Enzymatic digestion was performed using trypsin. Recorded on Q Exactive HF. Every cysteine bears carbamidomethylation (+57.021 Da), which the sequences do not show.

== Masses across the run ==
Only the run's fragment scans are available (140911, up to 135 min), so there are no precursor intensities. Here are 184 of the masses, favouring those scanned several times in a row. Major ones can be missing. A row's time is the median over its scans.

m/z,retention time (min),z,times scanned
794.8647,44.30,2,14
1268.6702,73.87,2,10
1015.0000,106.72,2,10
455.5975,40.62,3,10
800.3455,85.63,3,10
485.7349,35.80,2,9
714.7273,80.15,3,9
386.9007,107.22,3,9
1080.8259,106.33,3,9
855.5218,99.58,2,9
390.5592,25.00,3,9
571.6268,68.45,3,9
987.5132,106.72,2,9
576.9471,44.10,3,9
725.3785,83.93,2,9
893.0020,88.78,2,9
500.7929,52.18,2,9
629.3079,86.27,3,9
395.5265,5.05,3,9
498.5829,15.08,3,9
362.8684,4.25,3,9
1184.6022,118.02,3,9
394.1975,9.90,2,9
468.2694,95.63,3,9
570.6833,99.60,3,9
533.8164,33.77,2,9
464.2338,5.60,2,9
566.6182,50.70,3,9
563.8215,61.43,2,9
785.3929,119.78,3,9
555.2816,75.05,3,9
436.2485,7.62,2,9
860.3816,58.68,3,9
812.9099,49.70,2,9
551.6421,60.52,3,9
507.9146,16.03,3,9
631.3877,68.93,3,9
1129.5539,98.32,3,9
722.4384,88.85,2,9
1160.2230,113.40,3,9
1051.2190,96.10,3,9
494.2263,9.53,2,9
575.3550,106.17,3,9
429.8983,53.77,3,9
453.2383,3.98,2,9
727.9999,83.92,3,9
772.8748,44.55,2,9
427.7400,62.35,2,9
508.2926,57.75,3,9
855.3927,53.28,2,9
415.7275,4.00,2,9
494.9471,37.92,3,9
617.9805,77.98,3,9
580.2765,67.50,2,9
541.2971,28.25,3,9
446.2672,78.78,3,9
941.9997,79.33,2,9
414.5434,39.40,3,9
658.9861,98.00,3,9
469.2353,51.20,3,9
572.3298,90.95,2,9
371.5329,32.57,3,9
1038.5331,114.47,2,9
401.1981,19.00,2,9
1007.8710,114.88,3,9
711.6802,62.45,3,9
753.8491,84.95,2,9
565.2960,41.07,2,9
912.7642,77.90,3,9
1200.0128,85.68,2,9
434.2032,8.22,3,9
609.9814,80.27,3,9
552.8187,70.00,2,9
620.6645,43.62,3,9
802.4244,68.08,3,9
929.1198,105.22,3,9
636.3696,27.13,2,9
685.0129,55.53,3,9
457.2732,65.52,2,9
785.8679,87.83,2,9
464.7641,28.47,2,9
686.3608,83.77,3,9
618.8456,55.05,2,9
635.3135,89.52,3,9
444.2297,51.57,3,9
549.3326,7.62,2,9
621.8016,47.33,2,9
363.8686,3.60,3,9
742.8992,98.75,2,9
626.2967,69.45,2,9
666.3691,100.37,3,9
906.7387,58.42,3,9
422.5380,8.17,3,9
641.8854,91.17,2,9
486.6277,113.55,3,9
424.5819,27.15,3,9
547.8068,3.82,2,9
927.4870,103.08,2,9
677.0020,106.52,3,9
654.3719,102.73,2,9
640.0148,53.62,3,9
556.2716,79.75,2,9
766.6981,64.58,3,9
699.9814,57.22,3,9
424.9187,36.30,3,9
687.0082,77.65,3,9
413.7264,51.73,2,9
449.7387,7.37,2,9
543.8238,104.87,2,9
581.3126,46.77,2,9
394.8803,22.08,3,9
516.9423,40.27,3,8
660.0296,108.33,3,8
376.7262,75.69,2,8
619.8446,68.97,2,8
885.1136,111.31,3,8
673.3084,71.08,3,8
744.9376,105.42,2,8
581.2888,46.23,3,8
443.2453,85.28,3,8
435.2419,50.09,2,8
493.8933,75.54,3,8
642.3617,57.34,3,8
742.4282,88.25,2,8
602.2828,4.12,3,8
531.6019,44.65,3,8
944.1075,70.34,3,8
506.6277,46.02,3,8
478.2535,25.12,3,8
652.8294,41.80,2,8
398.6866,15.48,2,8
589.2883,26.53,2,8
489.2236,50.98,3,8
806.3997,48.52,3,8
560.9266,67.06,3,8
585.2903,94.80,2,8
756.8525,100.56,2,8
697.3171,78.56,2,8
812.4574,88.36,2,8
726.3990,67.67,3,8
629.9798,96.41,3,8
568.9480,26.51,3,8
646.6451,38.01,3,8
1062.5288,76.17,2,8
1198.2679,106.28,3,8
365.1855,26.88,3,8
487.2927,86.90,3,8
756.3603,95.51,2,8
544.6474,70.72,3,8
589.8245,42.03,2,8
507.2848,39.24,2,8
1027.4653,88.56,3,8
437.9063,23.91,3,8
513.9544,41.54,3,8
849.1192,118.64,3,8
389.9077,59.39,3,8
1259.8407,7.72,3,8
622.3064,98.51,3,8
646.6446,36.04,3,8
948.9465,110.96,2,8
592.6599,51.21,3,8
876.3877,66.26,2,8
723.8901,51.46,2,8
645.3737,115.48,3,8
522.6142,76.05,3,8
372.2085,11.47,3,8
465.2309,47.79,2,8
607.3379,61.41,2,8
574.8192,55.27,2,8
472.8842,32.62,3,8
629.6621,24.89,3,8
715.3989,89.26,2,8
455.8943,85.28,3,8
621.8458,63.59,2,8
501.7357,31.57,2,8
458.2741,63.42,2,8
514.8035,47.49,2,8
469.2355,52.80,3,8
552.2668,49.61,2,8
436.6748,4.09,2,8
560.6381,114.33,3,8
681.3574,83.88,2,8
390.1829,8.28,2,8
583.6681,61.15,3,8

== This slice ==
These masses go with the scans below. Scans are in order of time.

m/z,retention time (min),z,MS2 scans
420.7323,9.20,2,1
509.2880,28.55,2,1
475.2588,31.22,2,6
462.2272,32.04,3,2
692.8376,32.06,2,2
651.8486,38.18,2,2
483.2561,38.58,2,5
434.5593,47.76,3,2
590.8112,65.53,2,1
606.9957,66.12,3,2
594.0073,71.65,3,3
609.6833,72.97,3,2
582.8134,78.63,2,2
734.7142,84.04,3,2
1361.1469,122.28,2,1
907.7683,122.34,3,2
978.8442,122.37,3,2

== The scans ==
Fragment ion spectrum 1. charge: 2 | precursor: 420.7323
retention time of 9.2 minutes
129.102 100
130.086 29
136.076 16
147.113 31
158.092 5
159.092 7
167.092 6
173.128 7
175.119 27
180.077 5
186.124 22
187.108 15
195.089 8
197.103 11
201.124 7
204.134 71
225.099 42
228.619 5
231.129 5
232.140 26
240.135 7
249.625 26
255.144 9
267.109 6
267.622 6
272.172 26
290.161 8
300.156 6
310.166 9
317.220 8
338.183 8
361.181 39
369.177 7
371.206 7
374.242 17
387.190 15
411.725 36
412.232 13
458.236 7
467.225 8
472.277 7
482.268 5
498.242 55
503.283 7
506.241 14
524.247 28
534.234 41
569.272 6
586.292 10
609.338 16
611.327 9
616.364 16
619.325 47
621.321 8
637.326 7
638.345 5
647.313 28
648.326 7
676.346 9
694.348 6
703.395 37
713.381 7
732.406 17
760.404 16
Proposed peptide: HSLEGIGK, 0.99
Peaks accounted for: y1-H2O at 129.102 | y2 at 204.134 | b6-H2O at 619.325 | b2 at 225.099 | y7 at 703.395 | precursor-H2O++ at 411.725 | y1 at 147.113 | y1-NH3 at 130.086 | b5 at 524.247 | y2-H2O at 186.124 | y4 at 374.242 | y6 at 616.364 | a6 at 609.338 | y2-NH3 at 187.108 | int. SLEG at 387.190 | b5-H2O at 506.241 | a2 at 197.103 | b6-H2O++ at 310.166 | b7-H2O at 676.346 | b3 at 338.183 | b4 at 467.225 | y3 at 317.220 | int. SL at 201.124 | y5 at 503.283 | b6 at 637.326 | int. SL-CO at 173.128 | int. LEG at 300.156 | b7 at 694.348

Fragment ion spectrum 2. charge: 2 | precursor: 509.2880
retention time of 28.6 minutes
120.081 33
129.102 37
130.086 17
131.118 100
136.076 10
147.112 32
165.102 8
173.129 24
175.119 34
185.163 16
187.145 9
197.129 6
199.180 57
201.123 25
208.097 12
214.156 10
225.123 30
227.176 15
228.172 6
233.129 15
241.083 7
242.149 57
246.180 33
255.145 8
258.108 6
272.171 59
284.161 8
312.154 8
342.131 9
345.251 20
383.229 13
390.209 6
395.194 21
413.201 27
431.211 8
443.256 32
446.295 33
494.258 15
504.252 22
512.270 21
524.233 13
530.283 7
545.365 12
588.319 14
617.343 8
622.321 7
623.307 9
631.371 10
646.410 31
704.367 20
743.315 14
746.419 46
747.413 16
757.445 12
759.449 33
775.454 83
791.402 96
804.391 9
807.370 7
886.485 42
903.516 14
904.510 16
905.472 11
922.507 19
Proposed peptide: LLSSINASGR, 0.99
Peaks accounted for: y8 at 791.402 | a2 at 199.180 | y1 at 175.119 | y5 at 504.252 | y7 at 704.367 | b2 at 227.176 | b4-H2O at 383.229 | y4 at 390.209

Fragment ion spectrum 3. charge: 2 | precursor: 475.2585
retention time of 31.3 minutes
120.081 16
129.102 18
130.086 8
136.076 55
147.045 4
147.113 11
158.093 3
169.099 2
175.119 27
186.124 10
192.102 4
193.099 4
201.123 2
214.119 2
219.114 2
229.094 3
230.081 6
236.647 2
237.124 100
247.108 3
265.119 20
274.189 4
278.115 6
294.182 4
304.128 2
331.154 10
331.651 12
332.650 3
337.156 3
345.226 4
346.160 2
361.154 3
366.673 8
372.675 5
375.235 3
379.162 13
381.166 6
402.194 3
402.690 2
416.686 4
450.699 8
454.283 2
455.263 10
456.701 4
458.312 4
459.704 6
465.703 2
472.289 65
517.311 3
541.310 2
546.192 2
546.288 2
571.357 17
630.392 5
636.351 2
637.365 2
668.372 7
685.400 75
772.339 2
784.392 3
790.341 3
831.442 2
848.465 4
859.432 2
Proposed peptide: TYNVPTVR, 0.99
Peaks accounted for: a2 at 237.124 | y6 at 685.400 | y4 at 472.289 | immonium Y at 136.076 | y1 at 175.119 | b2 at 265.119 | y5 at 571.357 | b3 at 379.162 | y4-NH3 at 455.263 | int. NV-CO at 186.124 | y6-NH3 at 668.372 | int. YN at 278.115 | y7 at 848.465 | y2 at 274.189 | y1-NH3 at 158.093 | b2-H2O at 247.108 | b3-H2O at 361.154 | y3 at 375.235 | int. TV at 201.123 | y4++ at 236.647 | y4-H2O at 454.283 | y7-NH3 at 831.442 | int. NV at 214.119

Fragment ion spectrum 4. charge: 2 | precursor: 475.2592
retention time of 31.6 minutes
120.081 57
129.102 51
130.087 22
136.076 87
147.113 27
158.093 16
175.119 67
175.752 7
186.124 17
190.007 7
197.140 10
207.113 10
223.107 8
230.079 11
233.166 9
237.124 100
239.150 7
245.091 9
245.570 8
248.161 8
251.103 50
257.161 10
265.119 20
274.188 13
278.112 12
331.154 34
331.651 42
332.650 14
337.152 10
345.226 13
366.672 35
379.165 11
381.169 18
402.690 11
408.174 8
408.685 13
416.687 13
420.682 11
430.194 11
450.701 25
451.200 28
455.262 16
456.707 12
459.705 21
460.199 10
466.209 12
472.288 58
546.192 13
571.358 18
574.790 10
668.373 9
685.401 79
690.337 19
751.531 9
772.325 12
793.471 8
Same precursor as scan 3 and at about the same time. Recurring here: scan 3's b2, b3, y1, y2, y4, y5 and y6.
Proposed peptide: TYNVPTVR, 0.98
Peaks accounted for: a2 at 237.124 | immonium Y at 136.076 | y6 at 685.401 | y1 at 175.119 | y4 at 472.288 | b2 at 265.119 | y5 at 571.358 | y4-NH3 at 455.262 | y1-NH3 at 158.093 | y2 at 274.188 | int. YN at 278.112 | b3 at 379.165 | y2-NH3 at 257.161 | y6-NH3 at 668.373

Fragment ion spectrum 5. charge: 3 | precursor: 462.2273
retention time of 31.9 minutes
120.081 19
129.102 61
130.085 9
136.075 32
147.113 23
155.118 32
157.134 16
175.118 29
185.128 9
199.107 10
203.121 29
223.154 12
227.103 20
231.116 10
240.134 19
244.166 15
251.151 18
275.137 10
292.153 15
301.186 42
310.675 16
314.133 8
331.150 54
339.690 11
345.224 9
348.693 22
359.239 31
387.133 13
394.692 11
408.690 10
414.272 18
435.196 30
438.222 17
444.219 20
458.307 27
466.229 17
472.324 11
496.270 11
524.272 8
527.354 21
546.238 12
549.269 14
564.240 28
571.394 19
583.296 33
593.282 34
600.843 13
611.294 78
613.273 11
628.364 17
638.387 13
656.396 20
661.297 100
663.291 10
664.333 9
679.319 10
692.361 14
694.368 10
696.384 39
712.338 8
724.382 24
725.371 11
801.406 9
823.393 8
Proposed peptide: FRGYSLPECQK, 0.99
Peaks accounted for: y5 at 661.297 | b5 at 611.294 | y1-H2O at 129.102 | y5++ at 331.150 | a6 at 696.384 | b5-H2O at 593.282 | a5 at 583.296 | immonium Y at 136.075 | y3 at 435.196 | y4 at 564.240 | b6 at 724.382 | y1 at 147.113 | immonium F at 120.081 | int. PEC at 387.133 | y4-H2O at 546.238 | y1-NH3 at 130.085

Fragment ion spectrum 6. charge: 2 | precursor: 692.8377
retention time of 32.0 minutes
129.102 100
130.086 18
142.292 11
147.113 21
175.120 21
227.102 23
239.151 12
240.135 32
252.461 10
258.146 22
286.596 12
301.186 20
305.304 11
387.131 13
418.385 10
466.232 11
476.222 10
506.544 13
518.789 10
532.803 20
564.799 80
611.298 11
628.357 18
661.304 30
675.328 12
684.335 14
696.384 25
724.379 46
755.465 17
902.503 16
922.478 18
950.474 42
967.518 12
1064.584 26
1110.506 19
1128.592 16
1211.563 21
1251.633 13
Same neutral mass as scan 5, at another charge and at about the same time. Recurring here: that scan's b5, b6, y1 and y5.
Proposed peptide: FRGYSLPECQK, 0.99
Peaks accounted for: y1-H2O at 129.102 | b6 at 724.379 | b8 at 950.474 | y5 at 661.304 | a6 at 696.384 | y2-NH3 at 258.146 | y1 at 147.113 | b9 at 1110.506 | a8 at 922.478 | y1-NH3 at 130.086 | precursor-NH3++ at 684.335 | int. PEC at 387.131 | b5 at 611.298

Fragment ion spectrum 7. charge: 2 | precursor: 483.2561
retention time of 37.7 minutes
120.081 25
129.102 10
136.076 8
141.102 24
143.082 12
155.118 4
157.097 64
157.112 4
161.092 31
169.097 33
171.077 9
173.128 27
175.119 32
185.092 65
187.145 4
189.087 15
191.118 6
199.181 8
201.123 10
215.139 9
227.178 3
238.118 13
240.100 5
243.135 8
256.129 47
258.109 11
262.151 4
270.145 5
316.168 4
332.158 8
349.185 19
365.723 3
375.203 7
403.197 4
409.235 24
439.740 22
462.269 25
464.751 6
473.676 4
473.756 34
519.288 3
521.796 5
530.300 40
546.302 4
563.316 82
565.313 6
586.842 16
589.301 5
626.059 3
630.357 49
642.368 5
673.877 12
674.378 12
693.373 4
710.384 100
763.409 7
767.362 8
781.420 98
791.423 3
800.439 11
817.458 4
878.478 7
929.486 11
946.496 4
Proposed peptide: SPAFTLSSR, 0.99
Peaks accounted for: y6 at 710.384 | y7 at 781.420 | y5 at 563.316 | b2 at 185.092 | a2 at 157.097 | b3 at 256.129 | int. PAFTL at 530.300 | int. PA at 169.097 | y1 at 175.119 | int. LS-CO at 173.128 | y4 at 462.269 | immonium F at 120.081 | int. PA-CO at 141.102 | y8++ at 439.740 | y3 at 349.185 | b3-H2O at 238.118 | int. LS at 201.123 | int. TL at 215.139 | y3-NH3 at 332.158 | a4 at 375.203 | y8 at 878.478 | y7-H2O at 763.409 | int. TL-CO at 187.145 | y2 at 262.151 | b4 at 403.197 | int. PAF at 316.168

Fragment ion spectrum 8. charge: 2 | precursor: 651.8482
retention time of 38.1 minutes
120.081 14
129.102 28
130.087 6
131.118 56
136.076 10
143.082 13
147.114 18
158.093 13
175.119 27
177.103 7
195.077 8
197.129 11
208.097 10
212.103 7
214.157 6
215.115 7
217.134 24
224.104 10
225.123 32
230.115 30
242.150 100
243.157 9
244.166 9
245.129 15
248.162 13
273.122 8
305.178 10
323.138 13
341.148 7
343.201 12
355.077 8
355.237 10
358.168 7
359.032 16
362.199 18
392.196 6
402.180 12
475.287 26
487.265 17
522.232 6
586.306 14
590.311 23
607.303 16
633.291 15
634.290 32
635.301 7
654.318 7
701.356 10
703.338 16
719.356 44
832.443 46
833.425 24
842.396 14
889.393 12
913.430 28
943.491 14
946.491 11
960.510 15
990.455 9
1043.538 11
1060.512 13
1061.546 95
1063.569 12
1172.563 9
Proposed peptide: IQTQIEDLNTK, 0.99
Peaks accounted for: b2 at 242.150 | y9 at 1061.546 | y7 at 832.443 | y6 at 719.356 | b2-NH3 at 225.123 | int. QT at 230.115 | y1-H2O at 129.102 | y4 at 475.287 | y5 at 590.311 | y3 at 362.199 | y1 at 147.114 | y8 at 960.510 | y8-NH3 at 943.491 | y10-H2O++ at 586.306 | y2 at 248.162 | b3 at 343.201 | y9-H2O at 1043.538 | y6-H2O at 701.356 | y10-NH3 at 1172.563 | int. QT-H2O at 212.103 | y1-NH3 at 130.087 | a2 at 214.157

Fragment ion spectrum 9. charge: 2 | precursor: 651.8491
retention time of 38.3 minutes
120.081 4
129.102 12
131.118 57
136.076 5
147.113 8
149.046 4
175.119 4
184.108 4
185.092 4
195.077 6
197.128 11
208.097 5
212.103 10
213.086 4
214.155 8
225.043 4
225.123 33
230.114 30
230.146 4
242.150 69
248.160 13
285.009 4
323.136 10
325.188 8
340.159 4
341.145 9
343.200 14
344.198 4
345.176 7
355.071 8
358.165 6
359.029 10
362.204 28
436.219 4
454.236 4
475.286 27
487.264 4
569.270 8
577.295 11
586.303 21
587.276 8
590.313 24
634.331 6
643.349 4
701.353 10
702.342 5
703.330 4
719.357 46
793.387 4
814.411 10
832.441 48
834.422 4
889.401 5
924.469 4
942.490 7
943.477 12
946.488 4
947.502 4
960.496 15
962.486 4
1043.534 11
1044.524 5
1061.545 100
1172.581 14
The same precursor as scan 8 and at about the same time. Recurring here: that scan's y2, y3, y4, y5, y6, y7, y8 and y9.
Proposed peptide: IQTQIEDLNTK, 0.99
Peaks accounted for: y9 at 1061.545 | b2 at 242.150 | y7 at 832.441 | y6 at 719.357 | b2-NH3 at 225.123 | int. QT at 230.114 | y3 at 362.204 | y4 at 475.286 | y5 at 590.313 | y10-H2O++ at 586.303 | y8 at 960.496 | y10-NH3 at 1172.581 | b3 at 343.200 | y2 at 248.160 | y1-H2O at 129.102 | y8-NH3 at 943.477 | y9-H2O at 1043.534 | y6-H2O at 701.353 | int. QT-H2O at 212.103 | a2 at 214.155 | y1 at 147.113 | b3-H2O at 325.188 | y3-NH3 at 345.176 | y8-H2O at 942.490 | y9-NH3 at 1044.524 | y3-H2O at 344.198 | b4-NH3 at 454.236 | y2-H2O at 230.146 | b8-NH3 at 924.469

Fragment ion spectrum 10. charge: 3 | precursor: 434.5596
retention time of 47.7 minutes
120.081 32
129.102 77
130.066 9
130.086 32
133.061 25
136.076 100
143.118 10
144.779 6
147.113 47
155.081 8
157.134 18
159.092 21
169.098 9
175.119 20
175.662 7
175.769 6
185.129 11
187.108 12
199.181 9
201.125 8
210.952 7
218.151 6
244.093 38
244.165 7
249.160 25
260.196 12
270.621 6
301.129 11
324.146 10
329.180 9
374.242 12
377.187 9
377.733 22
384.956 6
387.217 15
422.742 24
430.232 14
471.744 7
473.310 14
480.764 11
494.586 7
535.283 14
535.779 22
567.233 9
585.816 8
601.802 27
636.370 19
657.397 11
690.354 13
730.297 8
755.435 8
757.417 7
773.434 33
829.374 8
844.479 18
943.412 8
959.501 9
Proposed peptide: VDQWHYVNLK, 0.99
Peaks accounted for: immonium Y at 136.076 | y1-H2O at 129.102 | y1 at 147.113 | int. DQ at 244.093 | y6 at 773.434 | y1-NH3 at 130.086 | y9++ at 601.802 | y8-NH3++ at 535.779 | immonium W at 159.092 | y5 at 636.370 | y6++ at 387.217 | y4 at 473.310 | y3 at 374.242 | a2 at 187.108 | y2 at 260.196 | int. HY at 301.129 | int. WH at 324.146 | int. DQWH at 567.233 | y7 at 959.501 | b6 at 829.374 | y7-NH3++ at 471.744

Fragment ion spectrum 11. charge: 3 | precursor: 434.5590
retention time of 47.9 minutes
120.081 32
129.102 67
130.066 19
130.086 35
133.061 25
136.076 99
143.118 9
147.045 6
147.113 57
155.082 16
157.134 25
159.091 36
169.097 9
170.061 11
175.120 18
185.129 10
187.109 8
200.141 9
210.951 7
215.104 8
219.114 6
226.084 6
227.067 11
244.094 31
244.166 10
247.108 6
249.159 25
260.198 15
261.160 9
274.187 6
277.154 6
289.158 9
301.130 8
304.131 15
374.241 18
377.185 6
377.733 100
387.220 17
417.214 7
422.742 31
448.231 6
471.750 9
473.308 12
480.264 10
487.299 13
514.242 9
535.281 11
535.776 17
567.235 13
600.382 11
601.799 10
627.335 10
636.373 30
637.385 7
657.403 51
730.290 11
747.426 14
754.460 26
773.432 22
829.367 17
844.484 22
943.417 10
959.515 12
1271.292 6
The same precursor as scan 10 and at about the same time. The peaks in common include scan 10's y2, y3, y4, y5, y6, y6++, y7 and y9++.
Proposed peptide: VDQWHYVNLK, 0.99
Peaks accounted for: immonium Y at 136.076 | y1-H2O at 129.102 | y1 at 147.113 | immonium W at 159.091 | y1-NH3 at 130.086 | y5 at 636.373 | y6 at 773.432 | y3 at 374.241 | y6++ at 387.220 | b6 at 829.367 | y8-NH3++ at 535.776 | y2 at 260.198 | int. DQWH at 567.235 | y7 at 959.515 | y4 at 473.308 | y7++ at 480.264 | y9++ at 601.799 | int. HYVN at 514.242 | y7-NH3++ at 471.750 | a2 at 187.109 | b2 at 215.104 | int. YVN at 377.185

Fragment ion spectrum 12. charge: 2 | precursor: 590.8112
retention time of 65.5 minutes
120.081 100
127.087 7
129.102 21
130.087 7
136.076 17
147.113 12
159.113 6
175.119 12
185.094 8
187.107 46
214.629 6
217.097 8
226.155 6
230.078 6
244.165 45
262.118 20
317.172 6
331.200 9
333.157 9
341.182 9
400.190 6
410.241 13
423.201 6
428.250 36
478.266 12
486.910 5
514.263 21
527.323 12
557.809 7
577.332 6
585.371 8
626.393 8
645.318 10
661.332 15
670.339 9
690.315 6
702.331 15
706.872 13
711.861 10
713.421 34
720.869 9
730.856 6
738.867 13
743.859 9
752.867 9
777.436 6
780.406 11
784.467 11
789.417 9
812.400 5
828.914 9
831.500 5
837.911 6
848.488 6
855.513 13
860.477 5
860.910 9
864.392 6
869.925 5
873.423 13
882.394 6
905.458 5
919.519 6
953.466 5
Proposed peptide: FNAAQLITM(ox)R, 0.95
Peaks accounted for: immonium F at 120.081 | b2 at 262.118 | y8-CH4SO at 855.513 | y1 at 175.119 | y7-CH4SO at 784.467 | b3 at 333.157 | y5-CH4SO at 585.371 | y3 at 423.201 | y8 at 919.519 | y6 at 777.436

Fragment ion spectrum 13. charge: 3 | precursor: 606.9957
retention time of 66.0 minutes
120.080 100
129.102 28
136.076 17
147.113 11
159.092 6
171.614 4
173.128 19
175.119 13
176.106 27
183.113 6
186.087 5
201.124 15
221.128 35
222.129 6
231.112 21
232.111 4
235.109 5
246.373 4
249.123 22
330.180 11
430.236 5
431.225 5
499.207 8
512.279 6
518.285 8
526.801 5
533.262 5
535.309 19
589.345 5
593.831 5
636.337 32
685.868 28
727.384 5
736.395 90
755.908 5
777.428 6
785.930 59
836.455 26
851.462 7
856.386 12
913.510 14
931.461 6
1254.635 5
Proposed peptide: FTVTVSDRPGGIAELTR, 0.99
Peaks accounted for: immonium F at 120.080 | y14++ at 736.395 | y15++ at 785.930 | a2 at 221.128 | y12++ at 636.337 | y13++ at 685.868 | y16++ at 836.455 | b2 at 249.123 | b2-H2O at 231.112 | int. TV-CO at 173.128 | y10++ at 535.309 | int. TV at 201.124 | y9 at 913.510 | y1 at 175.119 | b3-H2O at 330.180 | int. TV-H2O at 183.113 | y12-NH3 at 1254.635 | y14-H2O++ at 727.384 | b4-H2O at 431.225

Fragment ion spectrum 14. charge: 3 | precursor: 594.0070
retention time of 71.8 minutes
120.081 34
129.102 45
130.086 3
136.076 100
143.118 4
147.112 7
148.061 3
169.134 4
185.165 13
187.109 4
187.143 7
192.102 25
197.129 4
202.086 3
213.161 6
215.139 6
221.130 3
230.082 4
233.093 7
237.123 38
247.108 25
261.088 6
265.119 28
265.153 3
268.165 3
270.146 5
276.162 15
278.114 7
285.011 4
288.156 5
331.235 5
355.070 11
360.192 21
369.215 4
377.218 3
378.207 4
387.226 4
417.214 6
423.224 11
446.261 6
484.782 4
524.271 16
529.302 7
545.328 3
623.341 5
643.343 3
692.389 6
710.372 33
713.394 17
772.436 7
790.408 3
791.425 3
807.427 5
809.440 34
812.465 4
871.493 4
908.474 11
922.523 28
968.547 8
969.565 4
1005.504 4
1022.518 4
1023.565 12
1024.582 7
Proposed peptide: RTGAIVDVPVGEQILGR, 0.90
Peaks accounted for: b7 at 713.394 | y9 at 968.547 | y7 at 772.436 | b9-H2O++ at 446.261 | b8 at 812.465 | y7-NH3++ at 378.207 | y8 at 871.493 | y9++ at 484.782

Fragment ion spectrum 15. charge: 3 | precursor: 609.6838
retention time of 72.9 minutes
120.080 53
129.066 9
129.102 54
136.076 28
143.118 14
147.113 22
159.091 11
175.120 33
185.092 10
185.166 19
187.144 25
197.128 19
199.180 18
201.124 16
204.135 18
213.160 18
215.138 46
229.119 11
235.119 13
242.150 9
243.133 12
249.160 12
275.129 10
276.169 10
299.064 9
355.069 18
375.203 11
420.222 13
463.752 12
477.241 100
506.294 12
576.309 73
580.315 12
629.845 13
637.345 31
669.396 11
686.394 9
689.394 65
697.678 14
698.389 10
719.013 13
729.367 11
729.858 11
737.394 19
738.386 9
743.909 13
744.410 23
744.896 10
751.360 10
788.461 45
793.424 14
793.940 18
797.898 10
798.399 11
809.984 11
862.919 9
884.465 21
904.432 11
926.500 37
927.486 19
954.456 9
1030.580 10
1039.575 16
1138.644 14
Proposed peptide: none found

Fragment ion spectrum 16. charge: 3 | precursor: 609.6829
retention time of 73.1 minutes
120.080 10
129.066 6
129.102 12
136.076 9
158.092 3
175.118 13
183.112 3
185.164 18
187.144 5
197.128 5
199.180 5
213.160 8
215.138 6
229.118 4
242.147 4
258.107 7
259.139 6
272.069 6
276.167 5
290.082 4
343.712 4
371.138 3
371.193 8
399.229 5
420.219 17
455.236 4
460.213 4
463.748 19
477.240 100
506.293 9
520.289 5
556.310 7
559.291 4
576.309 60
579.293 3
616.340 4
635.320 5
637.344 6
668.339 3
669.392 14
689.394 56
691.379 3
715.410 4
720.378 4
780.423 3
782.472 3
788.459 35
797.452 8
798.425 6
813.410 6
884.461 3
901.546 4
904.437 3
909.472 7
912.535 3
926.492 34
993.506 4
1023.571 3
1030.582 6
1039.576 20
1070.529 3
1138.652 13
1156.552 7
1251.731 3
Proposed peptide: LDK(me)GQIQEIVLVGGSTR, 0.60; else LD(me)KGQIQEIVLVGGSTR, 0.30; else something unlisted, 0.10
Peaks accounted for (first sequence): y5 at 477.240 | y6 at 576.309 | y7 at 689.394 | y8 at 788.459 | b8 at 926.492 | b9 at 1039.576 | b8++ at 463.748 | int. IV-CO at 185.164 | y4 at 420.219 | b6 at 669.392 | y1 at 175.118 | b10 at 1138.652 | int. IQE at 371.193 | int. IV at 213.160 | b7 at 797.452 | b5 at 556.310 | b8-NH3 at 909.472 | int. QE at 258.107 | y10 at 1030.582 | y2-NH3 at 259.139 | y2 at 276.167 | b7++ at 399.229 | b9++ at 520.289 | y9 at 901.546 | b8-NH3++ at 455.236 | y5-NH3 at 460.213 | b2 at 229.118 | int. QI at 242.147 | b11 at 1251.731 | y1-NH3 at 158.092 | b7-NH3 at 780.423

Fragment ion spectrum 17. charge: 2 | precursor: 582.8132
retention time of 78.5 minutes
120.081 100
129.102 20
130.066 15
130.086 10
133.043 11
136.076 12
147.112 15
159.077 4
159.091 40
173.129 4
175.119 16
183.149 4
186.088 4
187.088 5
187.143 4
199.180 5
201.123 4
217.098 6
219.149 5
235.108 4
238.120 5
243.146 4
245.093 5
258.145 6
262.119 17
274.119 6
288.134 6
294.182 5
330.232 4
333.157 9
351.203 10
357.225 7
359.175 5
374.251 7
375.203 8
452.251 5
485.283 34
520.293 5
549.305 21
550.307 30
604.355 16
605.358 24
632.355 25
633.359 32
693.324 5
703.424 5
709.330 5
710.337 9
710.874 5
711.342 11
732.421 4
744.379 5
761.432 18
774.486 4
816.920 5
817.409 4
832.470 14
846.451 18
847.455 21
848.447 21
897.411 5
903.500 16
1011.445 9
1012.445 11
Compared with scan 12, the neutral mass is about 16.00 Da lighter. The peaks in common include scan 12's b2, b3 and y1. Moved by the same mass: scan 12's y6 to 761.432.
Proposed peptide: FNAAQLITMR, 0.98
Peaks accounted for: immonium F at 120.081 | y6 at 761.432 | b2 at 262.119 | y1 at 175.119 | y8 at 903.500 | y7 at 832.470 | b3 at 333.157 | y8++ at 452.251 | b2-NH3 at 245.093 | y4 at 520.293

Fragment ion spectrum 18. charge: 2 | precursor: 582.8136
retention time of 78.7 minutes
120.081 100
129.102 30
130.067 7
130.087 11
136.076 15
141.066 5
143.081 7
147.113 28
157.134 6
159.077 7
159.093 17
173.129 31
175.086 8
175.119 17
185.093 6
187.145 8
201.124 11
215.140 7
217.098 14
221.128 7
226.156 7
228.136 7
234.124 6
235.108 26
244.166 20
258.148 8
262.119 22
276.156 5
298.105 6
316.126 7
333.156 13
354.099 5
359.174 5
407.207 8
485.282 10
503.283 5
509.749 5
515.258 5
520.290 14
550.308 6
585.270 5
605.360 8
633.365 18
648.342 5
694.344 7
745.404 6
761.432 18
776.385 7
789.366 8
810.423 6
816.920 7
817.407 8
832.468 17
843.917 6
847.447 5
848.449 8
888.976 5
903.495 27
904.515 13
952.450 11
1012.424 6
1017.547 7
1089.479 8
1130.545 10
The same precursor as scan 17 and at about the same time. Shared peaks include scan 17's b2, b3, y1, y4, y6, y7 and y8.
Proposed peptide: FNAAQLITMR, 0.99
Peaks accounted for: immonium F at 120.081 | y8 at 903.495 | b2 at 262.119 | y6 at 761.432 | y5 at 633.365 | y7 at 832.468 | y1 at 175.119 | y4 at 520.290 | b3 at 333.156 | y3 at 407.207 | y9 at 1017.547 | b3-NH3 at 316.126 | a2 at 234.124

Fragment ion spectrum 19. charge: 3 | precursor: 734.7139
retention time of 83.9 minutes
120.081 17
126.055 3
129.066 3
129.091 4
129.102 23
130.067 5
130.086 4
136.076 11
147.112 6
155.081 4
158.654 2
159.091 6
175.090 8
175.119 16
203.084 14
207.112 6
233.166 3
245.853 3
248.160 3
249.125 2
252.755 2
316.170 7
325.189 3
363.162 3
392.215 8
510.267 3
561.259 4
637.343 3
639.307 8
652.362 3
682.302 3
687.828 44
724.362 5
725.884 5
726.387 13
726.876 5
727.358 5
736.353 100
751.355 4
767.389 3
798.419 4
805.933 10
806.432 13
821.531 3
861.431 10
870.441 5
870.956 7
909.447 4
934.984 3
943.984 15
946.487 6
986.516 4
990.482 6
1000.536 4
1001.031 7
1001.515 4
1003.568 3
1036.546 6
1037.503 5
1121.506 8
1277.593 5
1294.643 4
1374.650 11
Proposed peptide: no reliable match

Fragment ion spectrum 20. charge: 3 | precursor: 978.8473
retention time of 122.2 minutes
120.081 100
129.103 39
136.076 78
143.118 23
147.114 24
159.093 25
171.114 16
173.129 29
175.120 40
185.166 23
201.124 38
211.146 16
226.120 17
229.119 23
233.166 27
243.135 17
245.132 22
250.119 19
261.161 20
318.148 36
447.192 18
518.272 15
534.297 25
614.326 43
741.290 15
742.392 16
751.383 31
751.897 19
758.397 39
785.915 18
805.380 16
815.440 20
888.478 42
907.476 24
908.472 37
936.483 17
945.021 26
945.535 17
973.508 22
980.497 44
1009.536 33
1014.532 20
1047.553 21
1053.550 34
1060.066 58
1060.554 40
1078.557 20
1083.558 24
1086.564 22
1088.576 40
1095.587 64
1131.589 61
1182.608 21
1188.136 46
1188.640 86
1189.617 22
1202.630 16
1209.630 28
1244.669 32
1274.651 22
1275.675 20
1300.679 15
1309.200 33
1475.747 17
Proposed peptide: M(ox)GIEILSFTIKDVYDRVEYLTSLGR, 0.90
Peaks accounted for: immonium F at 120.081 | y20++ isotope at 1188.640 | immonium Y at 136.076 | y19++ at 1131.589 | y20++ at 1188.136 | y1 at 175.120 | b3 at 318.148 | y22++ at 1309.200 | y21++ at 1244.669 | y17++ at 1014.532 | b4 at 447.192 | y13++ at 785.915 | y22-NH3++ at 1300.679

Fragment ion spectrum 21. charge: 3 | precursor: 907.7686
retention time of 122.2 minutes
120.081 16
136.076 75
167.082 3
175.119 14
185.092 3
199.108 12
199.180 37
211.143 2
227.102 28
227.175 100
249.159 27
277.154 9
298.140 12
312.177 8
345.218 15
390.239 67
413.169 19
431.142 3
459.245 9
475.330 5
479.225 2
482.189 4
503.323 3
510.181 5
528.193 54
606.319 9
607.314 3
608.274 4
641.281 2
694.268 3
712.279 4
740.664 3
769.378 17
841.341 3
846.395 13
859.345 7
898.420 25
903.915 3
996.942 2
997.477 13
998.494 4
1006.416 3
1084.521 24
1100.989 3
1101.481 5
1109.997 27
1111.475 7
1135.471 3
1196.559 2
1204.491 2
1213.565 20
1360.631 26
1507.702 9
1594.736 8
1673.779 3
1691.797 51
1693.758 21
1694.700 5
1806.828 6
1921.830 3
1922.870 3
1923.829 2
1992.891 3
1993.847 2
Proposed peptide: LLYIPDAEDPSFFESVEYFFHR, 0.99
Peaks accounted for: b2 at 227.175 | immonium Y at 136.076 | b3 at 390.239 | int. PDAED at 528.193 | y13 at 1691.797 | a2 at 199.180 | int. LY-CO at 249.159 | y18++ at 1109.997 | y10 at 1360.631 | y6 at 898.420 | y8 at 1084.521 | y9 at 1213.565 | int. PDAE at 413.169 | y5 at 769.378 | immonium F at 120.081 | y1 at 175.119 | y13++ at 846.395 | y11 at 1507.702 | y3 at 459.245 | int. LY at 277.154 | y4 at 606.319 | y2 at 312.177 | y12 at 1594.736 | y14 at 1806.828 | y18-NH3++ at 1101.481 | a4 at 475.330 | int. PSFFE at 608.274 | int. DAED at 431.142 | y18-H2O++ at 1100.989 | b4 at 503.323 | y13-H2O at 1673.779 | int. PS-H2O at 167.082 | int. PS at 185.092 | y14++ at 903.915 | int. IP at 211.143

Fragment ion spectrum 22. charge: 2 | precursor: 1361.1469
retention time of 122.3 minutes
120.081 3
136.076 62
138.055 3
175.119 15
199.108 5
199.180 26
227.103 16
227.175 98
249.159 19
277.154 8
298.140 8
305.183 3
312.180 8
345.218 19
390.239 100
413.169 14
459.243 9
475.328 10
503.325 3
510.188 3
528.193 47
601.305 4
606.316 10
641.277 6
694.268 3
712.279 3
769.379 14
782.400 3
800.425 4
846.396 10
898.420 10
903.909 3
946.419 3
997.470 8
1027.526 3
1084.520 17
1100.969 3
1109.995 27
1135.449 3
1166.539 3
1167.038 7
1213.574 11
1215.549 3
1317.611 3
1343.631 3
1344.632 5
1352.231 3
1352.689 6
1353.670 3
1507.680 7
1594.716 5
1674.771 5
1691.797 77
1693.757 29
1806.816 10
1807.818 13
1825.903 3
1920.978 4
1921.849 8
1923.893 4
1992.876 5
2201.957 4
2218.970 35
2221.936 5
The same neutral mass as scan 21, in a different charge state and at about the same time. Shared peaks include scan 21's y9, y11, y12, y13, y13++, y14, y14++ and y18++.
Proposed peptide: LLYIPDAEDPSFFESVEYFFHR, 0.99
Peaks accounted for: b3 at 390.239 | b2 at 227.175 | y13 at 1691.797 | immonium Y at 136.076 | int. PDAED at 528.193 | y18 at 2218.970 | y18++ at 1109.995 | a2 at 199.180 | int. LY-CO at 249.159 | y8 at 1084.520 | y1 at 175.119 | y5 at 769.379 | int. PDAE at 413.169 | y14 isotope at 1807.818 | y9 at 1213.574 | y14 at 1806.816 | a4 at 475.328 | y6 at 898.420 | y4 at 606.316 | y13++ at 846.396 | y3 at 459.243 | int. LY at 277.154 | y2 at 312.180 | y11 at 1507.680 | y19++ isotope at 1167.038 | y12 at 1594.716 | y13-NH3 at 1674.771 | y18-NH3 at 2201.957 | immonium F at 120.081 | b4 at 503.325 | y19++ at 1166.539 | y18-H2O++ at 1100.969 | y14++ at 903.909

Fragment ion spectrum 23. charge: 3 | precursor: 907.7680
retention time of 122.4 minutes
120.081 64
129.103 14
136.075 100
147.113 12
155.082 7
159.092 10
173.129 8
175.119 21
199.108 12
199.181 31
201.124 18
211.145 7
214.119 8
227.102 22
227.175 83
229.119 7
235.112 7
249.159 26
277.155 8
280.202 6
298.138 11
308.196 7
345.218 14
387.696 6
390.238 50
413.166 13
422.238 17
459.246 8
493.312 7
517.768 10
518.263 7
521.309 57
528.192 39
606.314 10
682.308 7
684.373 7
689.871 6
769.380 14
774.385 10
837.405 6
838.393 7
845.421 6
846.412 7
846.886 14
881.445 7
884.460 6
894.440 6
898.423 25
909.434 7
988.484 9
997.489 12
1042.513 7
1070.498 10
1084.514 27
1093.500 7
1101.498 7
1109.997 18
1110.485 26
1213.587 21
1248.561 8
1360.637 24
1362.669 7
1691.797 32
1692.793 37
The same precursor as scan 21 and at about the same time. Shared peaks include that scan's y5, y6, y8, y9, y10, y13, y13++ and y18++.
Proposed peptide: LLYIPDAEDPSFFESVEYFFHR, 0.99
Peaks accounted for: immonium Y at 136.075 | b2 at 227.175 | immonium F at 120.081 | b3 at 390.238 | int. PDAED at 528.192 | y13 isotope at 1692.793 | y13 at 1691.797 | a2 at 199.181 | y8 at 1084.514 | int. LY-CO at 249.159 | y6 at 898.423 | y10 at 1360.637 | y1 at 175.119 | y9 at 1213.587 | y18++ at 1109.997 | int. VE-CO at 201.124 | y5 at 769.380 | int. PDAE at 413.166 | y7 at 997.489 | y4 at 606.314 | int. LY at 277.155 | y3 at 459.246 | y13++ at 846.412 | int. IP at 211.145 | y18-NH3++ at 1101.498 | int. VE at 229.119 | y13-H2O++ at 837.405

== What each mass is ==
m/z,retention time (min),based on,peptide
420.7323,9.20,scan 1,HSLEGIGK
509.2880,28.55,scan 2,LLSSINASGR
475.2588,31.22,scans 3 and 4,TYNVPTVR
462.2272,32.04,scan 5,FRGYSLPECQK
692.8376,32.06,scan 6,FRGYSLPECQK
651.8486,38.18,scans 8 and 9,IQTQIEDLNTK
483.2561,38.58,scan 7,SPAFTLSSR
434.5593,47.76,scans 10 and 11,VDQWHYVNLK
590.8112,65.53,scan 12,FNAAQLITM(ox)R
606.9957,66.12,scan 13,FTVTVSDRPGGIAELTR
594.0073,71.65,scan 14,RTGAIVDVPVGEQILGR
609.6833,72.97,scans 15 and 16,LDK(me)GQIQEIVLVGGSTR (site uncertain)
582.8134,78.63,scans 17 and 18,FNAAQLITMR
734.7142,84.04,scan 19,unknown
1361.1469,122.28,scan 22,LLYIPDAEDPSFFESVEYFFHR
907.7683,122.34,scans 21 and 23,LLYIPDAEDPSFFESVEYFFHR
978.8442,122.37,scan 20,M(ox)GIEILSFTIKDVYDRVEYLTSLGR